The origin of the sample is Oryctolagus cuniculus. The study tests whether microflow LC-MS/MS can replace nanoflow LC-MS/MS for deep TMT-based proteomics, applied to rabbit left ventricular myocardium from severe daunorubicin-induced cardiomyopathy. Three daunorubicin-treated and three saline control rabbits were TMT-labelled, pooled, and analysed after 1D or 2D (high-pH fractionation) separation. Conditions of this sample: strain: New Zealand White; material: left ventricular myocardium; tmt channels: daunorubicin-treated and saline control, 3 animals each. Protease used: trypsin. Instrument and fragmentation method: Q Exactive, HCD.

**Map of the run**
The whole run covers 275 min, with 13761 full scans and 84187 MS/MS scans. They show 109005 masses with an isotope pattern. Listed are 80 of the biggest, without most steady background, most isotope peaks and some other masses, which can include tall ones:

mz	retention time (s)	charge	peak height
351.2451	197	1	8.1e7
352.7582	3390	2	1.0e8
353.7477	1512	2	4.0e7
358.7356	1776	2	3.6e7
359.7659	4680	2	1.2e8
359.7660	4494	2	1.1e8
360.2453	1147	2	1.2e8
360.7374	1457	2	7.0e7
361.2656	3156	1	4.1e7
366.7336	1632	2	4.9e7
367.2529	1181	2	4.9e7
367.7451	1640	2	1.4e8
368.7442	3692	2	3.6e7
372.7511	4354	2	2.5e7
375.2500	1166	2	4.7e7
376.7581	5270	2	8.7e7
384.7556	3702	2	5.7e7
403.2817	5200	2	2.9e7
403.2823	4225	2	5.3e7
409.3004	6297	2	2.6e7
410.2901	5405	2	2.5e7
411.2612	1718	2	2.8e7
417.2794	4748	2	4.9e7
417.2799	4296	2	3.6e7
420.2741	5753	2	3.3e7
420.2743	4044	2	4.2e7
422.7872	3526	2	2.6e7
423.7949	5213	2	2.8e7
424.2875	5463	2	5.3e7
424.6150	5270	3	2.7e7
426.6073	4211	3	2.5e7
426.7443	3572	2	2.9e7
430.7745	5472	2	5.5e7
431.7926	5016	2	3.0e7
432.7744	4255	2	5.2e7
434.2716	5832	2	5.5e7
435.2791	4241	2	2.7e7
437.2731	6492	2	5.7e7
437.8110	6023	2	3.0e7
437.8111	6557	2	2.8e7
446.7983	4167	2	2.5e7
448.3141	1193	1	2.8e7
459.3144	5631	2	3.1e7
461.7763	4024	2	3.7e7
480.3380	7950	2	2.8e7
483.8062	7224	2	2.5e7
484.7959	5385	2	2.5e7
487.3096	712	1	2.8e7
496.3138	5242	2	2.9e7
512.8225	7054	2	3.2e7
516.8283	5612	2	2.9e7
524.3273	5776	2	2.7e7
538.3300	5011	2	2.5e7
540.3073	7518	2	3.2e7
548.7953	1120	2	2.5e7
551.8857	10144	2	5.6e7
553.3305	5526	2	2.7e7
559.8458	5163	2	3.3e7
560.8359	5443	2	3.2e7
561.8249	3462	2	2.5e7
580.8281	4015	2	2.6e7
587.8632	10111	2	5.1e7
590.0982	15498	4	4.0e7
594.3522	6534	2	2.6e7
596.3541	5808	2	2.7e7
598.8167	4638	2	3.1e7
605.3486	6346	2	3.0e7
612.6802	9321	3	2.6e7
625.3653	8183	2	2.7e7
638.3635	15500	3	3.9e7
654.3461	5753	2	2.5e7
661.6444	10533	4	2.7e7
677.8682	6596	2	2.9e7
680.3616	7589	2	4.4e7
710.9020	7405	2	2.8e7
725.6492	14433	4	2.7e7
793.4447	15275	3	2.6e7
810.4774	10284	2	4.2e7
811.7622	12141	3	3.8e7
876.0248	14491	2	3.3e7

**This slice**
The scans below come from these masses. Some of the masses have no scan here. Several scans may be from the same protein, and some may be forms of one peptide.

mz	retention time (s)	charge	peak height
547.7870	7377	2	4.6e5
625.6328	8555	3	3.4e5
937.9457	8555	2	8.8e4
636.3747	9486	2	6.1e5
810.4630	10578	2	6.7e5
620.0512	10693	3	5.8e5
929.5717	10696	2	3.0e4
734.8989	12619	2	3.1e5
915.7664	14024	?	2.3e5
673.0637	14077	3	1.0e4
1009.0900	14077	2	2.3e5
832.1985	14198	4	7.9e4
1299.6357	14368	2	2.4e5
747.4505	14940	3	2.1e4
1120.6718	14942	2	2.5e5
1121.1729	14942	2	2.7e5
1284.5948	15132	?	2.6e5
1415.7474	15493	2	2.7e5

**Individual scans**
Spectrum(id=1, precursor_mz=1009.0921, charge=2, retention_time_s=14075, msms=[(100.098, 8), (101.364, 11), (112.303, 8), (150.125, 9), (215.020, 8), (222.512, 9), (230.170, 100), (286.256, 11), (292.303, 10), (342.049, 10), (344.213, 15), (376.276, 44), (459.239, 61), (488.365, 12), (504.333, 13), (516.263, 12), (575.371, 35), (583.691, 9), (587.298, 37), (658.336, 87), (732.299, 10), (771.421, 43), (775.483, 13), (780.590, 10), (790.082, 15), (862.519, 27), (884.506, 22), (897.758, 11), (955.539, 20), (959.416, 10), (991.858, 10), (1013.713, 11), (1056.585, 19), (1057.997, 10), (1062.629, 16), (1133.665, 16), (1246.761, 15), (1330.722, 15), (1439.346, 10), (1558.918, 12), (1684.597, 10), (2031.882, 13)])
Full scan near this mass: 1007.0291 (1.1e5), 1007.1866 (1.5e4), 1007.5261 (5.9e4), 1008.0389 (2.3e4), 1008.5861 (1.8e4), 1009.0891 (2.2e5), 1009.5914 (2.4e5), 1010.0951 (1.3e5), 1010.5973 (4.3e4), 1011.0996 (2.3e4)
First choice: [+229.1629]-NDGAAILATVSSIAQK[+229.1629]
Confidence in the match: near certain, 99%
Source protein: NADH-ubiquinone oxidoreductase 75 kDa subunit, mitochondrial (NDUFS1, G1T359)
Peak annotations: [(376.276, "y1"), (504.333, "y2"), (575.371, "y3"), (775.483, "y5"), (862.519, "y6"), (1062.629, "y8"), (1133.665, "y9"), (1246.761, "y10"), (1558.918, "y14"), (344.213, "b1"), (459.239, "b2"), (516.263, "b3"), (587.298, "b4"), (658.336, "b5"), (771.421, "b6"), (884.506, "b7"), (955.539, "b8"), (1056.585, "b9"), (230.170, "whole tag")]

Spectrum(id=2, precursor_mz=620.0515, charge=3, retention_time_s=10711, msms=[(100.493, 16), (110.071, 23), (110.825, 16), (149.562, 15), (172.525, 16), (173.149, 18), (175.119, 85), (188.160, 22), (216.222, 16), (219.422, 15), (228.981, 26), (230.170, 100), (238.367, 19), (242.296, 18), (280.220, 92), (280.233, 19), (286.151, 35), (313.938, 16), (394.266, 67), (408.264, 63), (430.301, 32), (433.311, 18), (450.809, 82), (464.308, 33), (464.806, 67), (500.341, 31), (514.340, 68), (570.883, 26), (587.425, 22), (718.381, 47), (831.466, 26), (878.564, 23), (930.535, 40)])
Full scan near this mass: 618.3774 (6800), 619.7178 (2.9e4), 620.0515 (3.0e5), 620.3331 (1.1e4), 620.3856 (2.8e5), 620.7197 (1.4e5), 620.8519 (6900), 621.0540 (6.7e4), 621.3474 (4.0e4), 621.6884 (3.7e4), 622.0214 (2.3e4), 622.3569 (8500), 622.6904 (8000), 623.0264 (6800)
First choice: [+229.1629]-K[+229.1629]PMLVLGSSALQR
Confidence in the match: near certain, 99%
Source protein: NADH-ubiquinone oxidoreductase 75 kDa subunit, mitochondrial (NDUFS1, G1T359)
Peak annotations: [(175.119, "y1"), (718.381, "y7"), (831.466, "y8"), (930.535, "y9"), (587.425, "b1"), (408.264, "b3++"), (464.806, "b4++"), (514.340, "b5++"), (570.883, "b6++"), (286.151, "y2-NH3"), (230.170, "whole tag")]

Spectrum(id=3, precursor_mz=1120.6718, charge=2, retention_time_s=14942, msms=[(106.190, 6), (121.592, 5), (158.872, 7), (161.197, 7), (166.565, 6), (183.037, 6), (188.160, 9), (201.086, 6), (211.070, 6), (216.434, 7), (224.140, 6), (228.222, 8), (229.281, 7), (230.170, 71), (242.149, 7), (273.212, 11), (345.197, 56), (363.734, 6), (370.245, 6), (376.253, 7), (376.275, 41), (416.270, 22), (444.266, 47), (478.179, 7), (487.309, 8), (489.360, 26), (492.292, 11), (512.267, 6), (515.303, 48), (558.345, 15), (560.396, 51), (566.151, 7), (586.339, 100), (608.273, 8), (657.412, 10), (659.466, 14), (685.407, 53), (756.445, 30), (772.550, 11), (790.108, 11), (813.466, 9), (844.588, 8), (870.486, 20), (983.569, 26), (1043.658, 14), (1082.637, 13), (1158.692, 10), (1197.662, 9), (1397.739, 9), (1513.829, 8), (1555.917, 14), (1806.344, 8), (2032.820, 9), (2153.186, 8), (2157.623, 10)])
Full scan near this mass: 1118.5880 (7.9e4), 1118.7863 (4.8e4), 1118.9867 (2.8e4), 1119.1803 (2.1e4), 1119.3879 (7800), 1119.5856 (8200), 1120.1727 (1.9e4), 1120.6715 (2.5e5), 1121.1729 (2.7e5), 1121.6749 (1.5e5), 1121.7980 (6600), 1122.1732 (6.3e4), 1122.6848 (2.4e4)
First choice: [+229.1629]-DVAAVAGGLVDAEALVALK[+229.1629]
Confidence in the match: near certain, 99%
Source protein: NADH-ubiquinone oxidoreductase 75 kDa subunit, mitochondrial (NDUFS1, G1T359)
Peak annotations: [(376.275, "y1"), (489.360, "y2"), (560.396, "y3"), (659.466, "y4"), (772.550, "y5"), (1043.658, "y8"), (1158.692, "y9"), (1555.917, "y14"), (345.197, "b1"), (444.266, "b2"), (515.303, "b3"), (586.339, "b4"), (685.407, "b5"), (756.445, "b6"), (813.466, "b7"), (870.486, "b8"), (983.569, "b9"), (1082.637, "b10"), (1197.662, "b11"), (1397.739, "b13"), (416.270, "a2"), (487.309, "a3"), (558.345, "a4"), (657.412, "a5"), (201.086, "int(AE)"), (242.149, "int(VAA)"), (230.170, "whole tag")]

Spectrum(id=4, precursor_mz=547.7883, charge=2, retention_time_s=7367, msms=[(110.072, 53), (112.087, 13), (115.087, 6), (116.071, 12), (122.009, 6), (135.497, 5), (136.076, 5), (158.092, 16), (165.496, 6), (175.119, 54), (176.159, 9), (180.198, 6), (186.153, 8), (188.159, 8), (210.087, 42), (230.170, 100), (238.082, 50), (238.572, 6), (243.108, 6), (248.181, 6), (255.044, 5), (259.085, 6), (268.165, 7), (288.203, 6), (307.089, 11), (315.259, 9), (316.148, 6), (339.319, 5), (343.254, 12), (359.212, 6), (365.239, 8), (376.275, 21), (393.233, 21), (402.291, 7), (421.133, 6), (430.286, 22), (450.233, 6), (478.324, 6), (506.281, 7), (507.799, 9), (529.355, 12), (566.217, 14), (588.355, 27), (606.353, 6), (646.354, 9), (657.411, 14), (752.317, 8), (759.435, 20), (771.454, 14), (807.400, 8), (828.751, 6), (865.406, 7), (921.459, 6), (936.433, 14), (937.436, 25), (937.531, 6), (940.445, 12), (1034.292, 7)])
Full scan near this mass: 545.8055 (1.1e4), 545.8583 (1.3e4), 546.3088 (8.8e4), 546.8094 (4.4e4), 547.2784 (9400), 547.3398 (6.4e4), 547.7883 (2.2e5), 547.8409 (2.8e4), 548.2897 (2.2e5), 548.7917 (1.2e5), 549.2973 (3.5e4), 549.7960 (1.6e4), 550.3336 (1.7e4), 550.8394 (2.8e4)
First choice: [+229.1629]-LSVAGNC[+45.9877]R
Confidence in the match: near certain, 98%
Source protein: NADH-ubiquinone oxidoreductase 75 kDa subunit, mitochondrial (NDUFS1, G1T359)
Peak annotations: [(175.119, "y1"), (566.217, "y5"), (752.317, "y7"), (343.254, "b1"), (430.286, "b2"), (529.355, "b3"), (657.411, "b5"), (771.454, "b6"), (158.092, "y1-NH3"), (307.089, "y2-NH3"), (421.133, "y3-NH3"), (315.259, "a1"), (402.291, "a2"), (243.108, "int(AGN)"), (112.087, "imm. R-NH3"), (230.170, "whole tag")]

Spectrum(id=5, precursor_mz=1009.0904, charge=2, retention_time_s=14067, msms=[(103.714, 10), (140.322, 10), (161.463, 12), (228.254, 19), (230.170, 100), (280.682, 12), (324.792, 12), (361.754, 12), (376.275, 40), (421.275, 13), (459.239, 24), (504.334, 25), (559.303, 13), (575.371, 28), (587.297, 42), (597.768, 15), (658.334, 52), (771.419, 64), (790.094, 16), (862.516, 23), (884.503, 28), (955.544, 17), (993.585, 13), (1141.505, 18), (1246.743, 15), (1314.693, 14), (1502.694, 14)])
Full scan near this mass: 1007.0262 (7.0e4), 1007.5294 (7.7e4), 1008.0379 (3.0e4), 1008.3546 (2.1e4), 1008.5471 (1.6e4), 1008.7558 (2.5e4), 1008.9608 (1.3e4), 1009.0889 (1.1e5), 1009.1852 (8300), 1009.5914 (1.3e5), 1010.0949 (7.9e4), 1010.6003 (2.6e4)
Same precursor as scan 1 and at about the same time. The peaks in common include that scan's b5, b6, b7, b8, y1, y2, y3 and y6.
First choice: [+229.1629]-NDGAAILATVSSIAQK[+229.1629]
Confidence in the match: near certain, 99%
Source protein: NADH-ubiquinone oxidoreductase 75 kDa subunit, mitochondrial (NDUFS1, G1T359)
Peak annotations: [(376.275, "y1"), (504.334, "y2"), (575.371, "y3"), (862.516, "y6"), (459.239, "b2"), (587.297, "b4"), (658.334, "b5"), (771.419, "b6"), (884.503, "b7"), (955.544, "b8"), (559.303, "a4"), (230.170, "whole tag")]

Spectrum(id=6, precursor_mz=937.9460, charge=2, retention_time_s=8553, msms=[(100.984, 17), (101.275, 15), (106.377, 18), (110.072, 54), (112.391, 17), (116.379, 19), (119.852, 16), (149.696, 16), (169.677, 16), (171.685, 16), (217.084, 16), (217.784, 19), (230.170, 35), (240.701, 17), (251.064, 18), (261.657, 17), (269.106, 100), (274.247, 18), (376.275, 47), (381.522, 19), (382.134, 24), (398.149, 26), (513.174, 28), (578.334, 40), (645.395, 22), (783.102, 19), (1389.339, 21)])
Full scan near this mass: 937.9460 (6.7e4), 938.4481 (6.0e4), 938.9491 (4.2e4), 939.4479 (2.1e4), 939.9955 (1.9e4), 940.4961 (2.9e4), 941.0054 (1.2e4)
First choice: MHEDINEEWISDK[+229.1629]
Confidence in the match: very likely, 85%
Other contenders: anything else - long shot, 15%
Source protein: NADH-ubiquinone oxidoreductase 75 kDa subunit, mitochondrial (NDUFS1, G1T359)
Peak annotations: [(376.275, "y1"), (578.334, "y3"), (269.106, "b2"), (398.149, "b3"), (513.174, "b4"), (382.134, "int(HED)"), (110.072, "imm. H"), (230.170, "whole tag")]

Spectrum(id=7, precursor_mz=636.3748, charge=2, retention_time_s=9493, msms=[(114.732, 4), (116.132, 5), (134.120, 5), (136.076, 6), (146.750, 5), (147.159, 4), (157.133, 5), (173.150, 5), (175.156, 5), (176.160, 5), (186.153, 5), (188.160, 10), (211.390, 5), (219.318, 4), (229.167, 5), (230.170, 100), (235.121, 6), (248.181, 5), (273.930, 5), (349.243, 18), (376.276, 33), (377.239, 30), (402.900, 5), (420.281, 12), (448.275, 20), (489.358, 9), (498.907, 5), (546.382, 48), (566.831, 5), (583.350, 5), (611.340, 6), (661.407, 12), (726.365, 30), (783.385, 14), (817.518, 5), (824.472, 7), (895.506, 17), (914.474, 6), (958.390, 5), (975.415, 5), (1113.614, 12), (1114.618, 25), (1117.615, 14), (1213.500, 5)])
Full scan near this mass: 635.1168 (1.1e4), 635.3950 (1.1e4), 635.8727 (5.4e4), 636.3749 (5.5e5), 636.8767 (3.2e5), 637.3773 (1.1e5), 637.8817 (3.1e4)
First choice: [+229.1629]-FAYDGLK[+229.1629]
Confidence in the match: near certain, 99%
Source protein: NADH-ubiquinone oxidoreductase 75 kDa subunit, mitochondrial (NDUFS1, G1T359)
Peak annotations: [(376.276, "y1"), (489.358, "y2"), (546.382, "y3"), (661.407, "y4"), (824.472, "y5"), (895.506, "y6"), (377.239, "b1"), (448.275, "b2"), (611.340, "b3"), (726.365, "b4"), (783.385, "b5"), (349.243, "a1"), (420.281, "a2"), (583.350, "a3"), (136.076, "imm. Y"), (230.170, "whole tag")]

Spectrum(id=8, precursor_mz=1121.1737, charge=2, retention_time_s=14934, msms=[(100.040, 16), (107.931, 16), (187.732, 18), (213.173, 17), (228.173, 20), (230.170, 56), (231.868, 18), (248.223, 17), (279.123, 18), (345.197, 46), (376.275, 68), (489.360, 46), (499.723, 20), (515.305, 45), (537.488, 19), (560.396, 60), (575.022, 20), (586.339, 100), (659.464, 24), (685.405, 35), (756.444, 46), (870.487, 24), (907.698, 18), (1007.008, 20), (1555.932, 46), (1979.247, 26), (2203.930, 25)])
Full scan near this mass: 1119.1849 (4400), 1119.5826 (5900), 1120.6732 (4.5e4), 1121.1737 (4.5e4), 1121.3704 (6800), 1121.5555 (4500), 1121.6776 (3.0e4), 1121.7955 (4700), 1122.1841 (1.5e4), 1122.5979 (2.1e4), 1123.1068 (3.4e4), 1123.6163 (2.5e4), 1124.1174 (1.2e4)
First choice: [+229.1629]-DVAAVAGGLVDAEALVALK[+229.1629] selected as M+1
Confidence in the match: near certain, 99%
Source protein: NADH-ubiquinone oxidoreductase 75 kDa subunit, mitochondrial (NDUFS1, G1T359)
Peak annotations: [(376.275, "y1"), (489.360, "y2"), (560.396, "y3"), (659.464, "y4"), (1555.932, "y14"), (345.197, "b1"), (515.305, "b3"), (586.339, "b4"), (685.405, "b5"), (756.444, "b6"), (870.487, "b8"), (230.170, "whole tag")]

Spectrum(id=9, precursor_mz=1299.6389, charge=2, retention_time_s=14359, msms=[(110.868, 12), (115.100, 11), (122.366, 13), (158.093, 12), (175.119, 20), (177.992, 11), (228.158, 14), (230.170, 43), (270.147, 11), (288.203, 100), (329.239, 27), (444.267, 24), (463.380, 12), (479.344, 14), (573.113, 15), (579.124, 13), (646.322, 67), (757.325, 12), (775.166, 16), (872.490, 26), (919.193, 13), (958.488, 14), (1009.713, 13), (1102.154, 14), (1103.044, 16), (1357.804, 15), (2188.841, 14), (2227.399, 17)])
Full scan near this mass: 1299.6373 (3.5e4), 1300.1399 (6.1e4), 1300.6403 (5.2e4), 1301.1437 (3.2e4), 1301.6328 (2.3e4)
First choice: [+229.1629]-VDSDILC[+45.9877]TEEIFPTAGAGTDLR
Confidence in the match: very likely, 90%
Source protein: NADH-ubiquinone oxidoreductase 75 kDa subunit, mitochondrial (NDUFS1, G1T359)
Peak annotations: [(175.119, "y1"), (288.203, "y2"), (958.488, "y10"), (329.239, "b1"), (444.267, "b2"), (646.322, "b4"), (872.490, "b6"), (158.093, "y1-NH3"), (270.147, "int(PTA)"), (230.170, "whole tag")]

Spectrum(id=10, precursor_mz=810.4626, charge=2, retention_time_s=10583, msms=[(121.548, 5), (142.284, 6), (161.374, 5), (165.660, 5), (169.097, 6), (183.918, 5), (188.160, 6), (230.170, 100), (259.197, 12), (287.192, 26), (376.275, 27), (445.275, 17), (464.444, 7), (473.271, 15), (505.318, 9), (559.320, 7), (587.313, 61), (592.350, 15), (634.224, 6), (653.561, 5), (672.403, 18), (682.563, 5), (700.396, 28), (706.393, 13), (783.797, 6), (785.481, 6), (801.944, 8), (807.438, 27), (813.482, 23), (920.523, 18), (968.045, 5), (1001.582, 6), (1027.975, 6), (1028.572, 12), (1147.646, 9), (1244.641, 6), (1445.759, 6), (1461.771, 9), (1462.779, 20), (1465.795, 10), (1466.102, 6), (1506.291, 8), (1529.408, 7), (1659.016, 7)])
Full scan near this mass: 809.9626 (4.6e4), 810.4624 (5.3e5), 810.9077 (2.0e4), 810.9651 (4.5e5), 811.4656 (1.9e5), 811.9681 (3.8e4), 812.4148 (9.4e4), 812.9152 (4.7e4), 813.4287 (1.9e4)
First choice: [+229.1629]-GWNILTNSEK[+229.1629]
Confidence in the match: near certain, 99%
Source protein: NADH-ubiquinone oxidoreductase 75 kDa subunit, mitochondrial (NDUFS1, G1T359)
Peak annotations: [(376.275, "y1"), (505.318, "y2"), (592.350, "y3"), (706.393, "y4"), (807.438, "y5"), (920.523, "y6"), (1147.646, "y8"), (287.192, "b1"), (473.271, "b2"), (587.313, "b3"), (700.396, "b4"), (813.482, "b5"), (1028.572, "b7"), (1244.641, "b9"), (259.197, "a1"), (445.275, "a2"), (559.320, "a3"), (672.403, "a4"), (785.481, "a5"), (801.944, "precursor-NH3++"), (230.170, "whole tag")]

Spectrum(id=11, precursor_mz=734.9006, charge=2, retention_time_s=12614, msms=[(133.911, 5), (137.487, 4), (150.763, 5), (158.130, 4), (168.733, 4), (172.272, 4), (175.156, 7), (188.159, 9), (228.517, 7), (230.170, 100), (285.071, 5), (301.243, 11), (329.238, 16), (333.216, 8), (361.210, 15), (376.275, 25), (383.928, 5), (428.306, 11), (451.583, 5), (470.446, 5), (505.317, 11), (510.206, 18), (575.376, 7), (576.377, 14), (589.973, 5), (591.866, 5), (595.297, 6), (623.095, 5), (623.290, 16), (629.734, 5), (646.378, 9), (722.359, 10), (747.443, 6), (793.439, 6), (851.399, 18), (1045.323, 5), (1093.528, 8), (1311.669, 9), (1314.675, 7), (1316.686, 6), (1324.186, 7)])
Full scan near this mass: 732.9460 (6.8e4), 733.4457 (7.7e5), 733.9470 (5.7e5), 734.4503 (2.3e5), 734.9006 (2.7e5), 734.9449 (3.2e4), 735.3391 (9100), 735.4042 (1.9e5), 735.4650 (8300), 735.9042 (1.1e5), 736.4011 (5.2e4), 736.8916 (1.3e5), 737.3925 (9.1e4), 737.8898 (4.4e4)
First choice: [+229.1629]-MC[+45.9877]LVEIEK[+229.1629]
Confidence in the match: very likely, 90%
Source protein: NADH-ubiquinone oxidoreductase 75 kDa subunit, mitochondrial (NDUFS1, G1T359)
Peak annotations: [(376.275, "y1"), (505.317, "y2"), (747.443, "y4"), (361.210, "b1"), (510.206, "b2"), (623.290, "b3"), (722.359, "b4"), (851.399, "b5"), (1093.528, "b7"), (333.216, "a1"), (595.297, "a3"), (230.170, "whole tag")]

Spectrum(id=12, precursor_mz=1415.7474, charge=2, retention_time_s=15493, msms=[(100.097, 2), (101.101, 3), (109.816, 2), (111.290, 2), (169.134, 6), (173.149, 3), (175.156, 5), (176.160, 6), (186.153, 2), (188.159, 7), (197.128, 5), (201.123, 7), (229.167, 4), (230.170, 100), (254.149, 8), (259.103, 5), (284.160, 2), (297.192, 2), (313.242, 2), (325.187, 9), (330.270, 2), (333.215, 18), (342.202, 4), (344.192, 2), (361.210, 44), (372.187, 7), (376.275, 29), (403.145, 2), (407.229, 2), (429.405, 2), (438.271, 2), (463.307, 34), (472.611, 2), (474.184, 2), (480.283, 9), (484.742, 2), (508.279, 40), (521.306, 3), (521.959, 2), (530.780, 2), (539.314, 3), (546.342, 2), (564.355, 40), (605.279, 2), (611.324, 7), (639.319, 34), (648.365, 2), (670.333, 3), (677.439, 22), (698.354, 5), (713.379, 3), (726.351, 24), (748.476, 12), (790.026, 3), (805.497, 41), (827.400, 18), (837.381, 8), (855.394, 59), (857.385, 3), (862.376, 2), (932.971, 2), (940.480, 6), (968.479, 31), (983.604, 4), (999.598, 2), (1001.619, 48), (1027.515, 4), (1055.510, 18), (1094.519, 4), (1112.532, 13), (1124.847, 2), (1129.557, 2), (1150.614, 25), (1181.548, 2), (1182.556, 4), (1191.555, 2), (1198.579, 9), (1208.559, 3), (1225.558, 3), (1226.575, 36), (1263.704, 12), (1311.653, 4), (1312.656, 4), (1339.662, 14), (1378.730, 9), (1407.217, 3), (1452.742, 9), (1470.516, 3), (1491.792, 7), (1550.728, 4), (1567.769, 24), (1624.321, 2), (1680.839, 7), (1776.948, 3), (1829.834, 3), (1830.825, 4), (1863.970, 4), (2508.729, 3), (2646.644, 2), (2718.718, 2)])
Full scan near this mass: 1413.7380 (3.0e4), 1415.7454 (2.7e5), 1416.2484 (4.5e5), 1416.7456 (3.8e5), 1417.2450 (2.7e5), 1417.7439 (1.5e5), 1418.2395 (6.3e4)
First choice: [+229.1629]-MFMSELSGNIIDIC[+45.9877]PVGALTSK[+229.1629]
Confidence in the match: very likely, 90%
Source protein: NADH-ubiquinone oxidoreductase 75 kDa subunit, mitochondrial (NDUFS1, G1T359)
Peak annotations: [(376.275, "y1"), (463.307, "y2"), (564.355, "y3"), (677.439, "y4"), (748.476, "y5"), (805.497, "y6"), (1001.619, "y8"), (1150.614, "y9"), (1263.704, "y10"), (1378.730, "y11"), (361.210, "b1"), (508.279, "b2"), (639.319, "b3"), (726.351, "b4"), (855.394, "b5"), (968.479, "b6"), (1055.510, "b7"), (1112.532, "b8"), (1226.575, "b9"), (1339.662, "b10"), (1452.742, "b11"), (1567.769, "b12"), (1680.839, "b13"), (1829.834, "b14"), (546.342, "y3-H2O"), (983.604, "y8-H2O"), (837.381, "b5-H2O"), (1094.519, "b8-H2O"), (1208.559, "b9-H2O"), (1550.728, "b12-NH3"), (333.215, "a1"), (480.283, "a2"), (611.324, "a3"), (698.354, "a4"), (827.400, "a5"), (940.480, "a6"), (1027.515, "a7"), (1198.579, "a9"), (1407.217, "precursor-NH3++"), (169.134, "int(PV-CO)"), (197.128, "int(PV)"), (201.123, "int(LS)"), (254.149, "int(PVG)"), (259.103, "int(SGN)"), (325.187, "int(PVGA)"), (342.202, "int(IID)"), (372.187, "int(LSGN)"), (403.145, "int(C[+45.9877]PVG)"), (438.271, "int(PVGAL)"), (539.314, "int(PVGALT)"), (230.170, "whole tag"), (1830.825, "b14 isotope")]

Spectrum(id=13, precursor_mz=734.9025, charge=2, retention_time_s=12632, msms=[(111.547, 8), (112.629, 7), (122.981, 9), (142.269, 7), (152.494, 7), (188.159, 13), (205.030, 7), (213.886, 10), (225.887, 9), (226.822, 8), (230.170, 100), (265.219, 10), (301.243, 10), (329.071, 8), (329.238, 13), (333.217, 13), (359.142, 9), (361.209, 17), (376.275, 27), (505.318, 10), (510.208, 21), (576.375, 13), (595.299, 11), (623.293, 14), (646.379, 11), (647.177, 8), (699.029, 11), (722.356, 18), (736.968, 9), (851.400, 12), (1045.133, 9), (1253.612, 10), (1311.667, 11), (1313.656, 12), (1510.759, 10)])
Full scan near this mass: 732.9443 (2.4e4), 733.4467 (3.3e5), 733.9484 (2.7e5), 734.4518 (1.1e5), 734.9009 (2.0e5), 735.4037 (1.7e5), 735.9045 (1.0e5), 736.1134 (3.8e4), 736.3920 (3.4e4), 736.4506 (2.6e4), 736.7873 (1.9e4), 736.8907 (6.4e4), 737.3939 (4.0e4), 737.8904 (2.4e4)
Same precursor as scan 11 and at about the same time. The peaks in common include scan 11's b1, b2, b3, b4, b5, y1 and y2.
First choice: [+229.1629]-MC[+45.9877]LVEIEK[+229.1629]
Confidence in the match: near certain, 99%
Source protein: NADH-ubiquinone oxidoreductase 75 kDa subunit, mitochondrial (NDUFS1, G1T359)
Peak annotations: [(376.275, "y1"), (505.318, "y2"), (361.209, "b1"), (510.208, "b2"), (623.293, "b3"), (722.356, "b4"), (851.400, "b5"), (333.217, "a1"), (595.299, "a3"), (230.170, "whole tag")]

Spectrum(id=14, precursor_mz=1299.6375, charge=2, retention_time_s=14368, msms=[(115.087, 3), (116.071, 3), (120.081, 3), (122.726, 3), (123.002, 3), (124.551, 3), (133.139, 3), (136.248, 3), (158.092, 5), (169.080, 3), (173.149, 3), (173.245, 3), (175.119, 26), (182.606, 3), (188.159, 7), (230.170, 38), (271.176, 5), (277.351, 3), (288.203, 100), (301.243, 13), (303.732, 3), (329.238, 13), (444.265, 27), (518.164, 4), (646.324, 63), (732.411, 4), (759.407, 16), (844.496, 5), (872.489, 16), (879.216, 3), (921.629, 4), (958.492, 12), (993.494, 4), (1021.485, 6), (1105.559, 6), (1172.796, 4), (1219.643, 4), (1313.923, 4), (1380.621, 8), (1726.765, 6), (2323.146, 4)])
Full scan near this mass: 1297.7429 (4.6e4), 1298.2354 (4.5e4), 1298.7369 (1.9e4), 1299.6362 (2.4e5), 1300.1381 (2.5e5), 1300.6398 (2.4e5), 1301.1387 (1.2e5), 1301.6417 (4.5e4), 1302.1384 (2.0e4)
The same precursor as scan 9 and at about the same time. Shared peaks include scan 9's b1, b2, b4, b6, y1, y2 and y10.
First choice: [+229.1629]-VDSDILC[+45.9877]TEEIFPTAGAGTDLR
Confidence in the match: near certain, 99%
Source protein: NADH-ubiquinone oxidoreductase 75 kDa subunit, mitochondrial (NDUFS1, G1T359)
Peak annotations: [(175.119, "y1"), (288.203, "y2"), (958.492, "y10"), (1105.559, "y11"), (1726.765, "y16"), (329.238, "b1"), (444.265, "b2"), (646.324, "b4"), (759.407, "b5"), (872.489, "b6"), (1021.485, "b7"), (1380.621, "b10"), (158.092, "y1-NH3"), (271.176, "y2-NH3"), (301.243, "a1"), (844.496, "a6"), (993.494, "a7"), (120.081, "imm. F"), (230.170, "whole tag")]

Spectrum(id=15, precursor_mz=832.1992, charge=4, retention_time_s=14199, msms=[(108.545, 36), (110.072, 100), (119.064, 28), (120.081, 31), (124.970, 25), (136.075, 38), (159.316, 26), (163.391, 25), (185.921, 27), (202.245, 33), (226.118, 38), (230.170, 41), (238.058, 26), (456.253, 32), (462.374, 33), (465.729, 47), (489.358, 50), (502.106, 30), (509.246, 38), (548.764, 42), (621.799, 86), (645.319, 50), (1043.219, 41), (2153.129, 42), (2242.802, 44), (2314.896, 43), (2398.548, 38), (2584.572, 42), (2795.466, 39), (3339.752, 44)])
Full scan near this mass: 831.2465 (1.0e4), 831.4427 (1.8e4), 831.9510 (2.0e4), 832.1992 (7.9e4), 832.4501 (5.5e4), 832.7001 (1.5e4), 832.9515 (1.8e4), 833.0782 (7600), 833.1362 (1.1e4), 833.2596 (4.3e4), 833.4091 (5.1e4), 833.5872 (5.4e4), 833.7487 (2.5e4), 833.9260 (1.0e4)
First choice: [+229.1629]-YDHLGDSPQILQDIASGTHPFSQVLK[+229.1629] selected as M+1
Confidence in the match: toss-up, 60%
Other contenders: anything else - toss-up, 40%
Source protein: NADH-ubiquinone oxidoreductase 75 kDa subunit, mitochondrial (NDUFS1, G1T359), if the peptide is right
Peak annotations: [(489.358, "y2"), (645.319, "b3"), (465.729, "b6++"), (509.246, "b7++"), (621.799, "b9++"), (548.764, "b8-H2O++"), (110.072, "imm. H"), (120.081, "imm. F"), (136.075, "imm. Y"), (230.170, "whole tag")]

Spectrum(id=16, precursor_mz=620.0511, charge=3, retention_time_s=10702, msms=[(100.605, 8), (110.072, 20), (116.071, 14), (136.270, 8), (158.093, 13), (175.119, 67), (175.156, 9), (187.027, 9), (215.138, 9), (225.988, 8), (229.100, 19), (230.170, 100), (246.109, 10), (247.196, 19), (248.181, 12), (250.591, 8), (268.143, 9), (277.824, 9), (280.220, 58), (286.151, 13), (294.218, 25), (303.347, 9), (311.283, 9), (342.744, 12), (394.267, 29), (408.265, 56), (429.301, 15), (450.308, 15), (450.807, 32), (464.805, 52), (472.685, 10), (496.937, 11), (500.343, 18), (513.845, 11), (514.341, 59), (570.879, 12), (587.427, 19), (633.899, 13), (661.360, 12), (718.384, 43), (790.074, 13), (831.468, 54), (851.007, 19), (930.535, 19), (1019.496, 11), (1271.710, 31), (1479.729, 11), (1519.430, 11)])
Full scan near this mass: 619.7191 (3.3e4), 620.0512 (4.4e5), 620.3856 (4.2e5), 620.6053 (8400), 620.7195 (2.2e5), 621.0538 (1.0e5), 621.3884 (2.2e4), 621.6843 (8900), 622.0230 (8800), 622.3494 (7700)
Same precursor as scan 2 and at about the same time. Recurring here: that scan's b3++, b4++, b5++, b6++, y1, y7, y8 and y9.
First choice: [+229.1629]-K[+229.1629]PMLVLGSSALQR
Confidence in the match: near certain, 99%
Source protein: NADH-ubiquinone oxidoreductase 75 kDa subunit, mitochondrial (NDUFS1, G1T359)
Peak annotations: [(175.119, "y1"), (661.360, "y6"), (718.384, "y7"), (831.468, "y8"), (930.535, "y9"), (1271.710, "y12"), (587.427, "b1"), (294.218, "b1++"), (342.744, "b2++"), (408.265, "b3++"), (464.805, "b4++"), (514.341, "b5++"), (570.879, "b6++"), (158.093, "y1-NH3"), (286.151, "y2-NH3"), (633.899, "b8-H2O++"), (229.100, "int(PM)"), (246.109, "int(SSA)"), (230.170, "whole tag")]

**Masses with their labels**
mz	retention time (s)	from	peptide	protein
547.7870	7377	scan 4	[+229.1629]-LSVAGNC[+45.9877]R	NDUFS1
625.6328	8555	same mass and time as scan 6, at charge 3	MHEDINEEWISDK[+229.1629]	NDUFS1
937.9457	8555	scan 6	MHEDINEEWISDK[+229.1629]	NDUFS1
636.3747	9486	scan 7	[+229.1629]-FAYDGLK[+229.1629]	NDUFS1
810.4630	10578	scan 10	[+229.1629]-GWNILTNSEK[+229.1629]	NDUFS1
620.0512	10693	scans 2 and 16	[+229.1629]-K[+229.1629]PMLVLGSSALQR	NDUFS1
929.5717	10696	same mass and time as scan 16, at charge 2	[+229.1629]-K[+229.1629]PMLVLGSSALQR	NDUFS1
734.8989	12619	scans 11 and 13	[+229.1629]-MC[+45.9877]LVEIEK[+229.1629]	NDUFS1
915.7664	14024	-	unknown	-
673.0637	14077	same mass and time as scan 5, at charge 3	[+229.1629]-NDGAAILATVSSIAQK[+229.1629]	NDUFS1
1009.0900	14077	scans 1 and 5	[+229.1629]-NDGAAILATVSSIAQK[+229.1629]	NDUFS1
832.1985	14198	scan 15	[+229.1629]-YDHLGDSPQILQDIASGTHPFSQVLK[+229.1629] selected as M+1 (uncertain)	NDUFS1, if the peptide is right
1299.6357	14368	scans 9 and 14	[+229.1629]-VDSDILC[+45.9877]TEEIFPTAGAGTDLR	NDUFS1
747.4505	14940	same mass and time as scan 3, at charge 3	[+229.1629]-DVAAVAGGLVDAEALVALK[+229.1629]	NDUFS1
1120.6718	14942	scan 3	[+229.1629]-DVAAVAGGLVDAEALVALK[+229.1629]	NDUFS1
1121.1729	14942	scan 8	[+229.1629]-DVAAVAGGLVDAEALVALK[+229.1629] selected as M+1	NDUFS1
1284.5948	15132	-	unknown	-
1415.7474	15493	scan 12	[+229.1629]-MFMSELSGNIIDIC[+45.9877]PVGALTSK[+229.1629]	NDUFS1

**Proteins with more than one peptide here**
- Scans 1, 2, 3, 4, 5, 6, 7, 8, 9, 10, 11, 12, 13, 14 and 16: 10 peptides of NADH-ubiquinone oxidoreductase 75 kDa subunit, mitochondrial (NDUFS1, G1T359). These scans cover residues 69-84, 99-108, 213-234, 277-289, 292-298, 337-355, 361-382 and 471-499 of its 727 residues. Scan 15 may belong here too.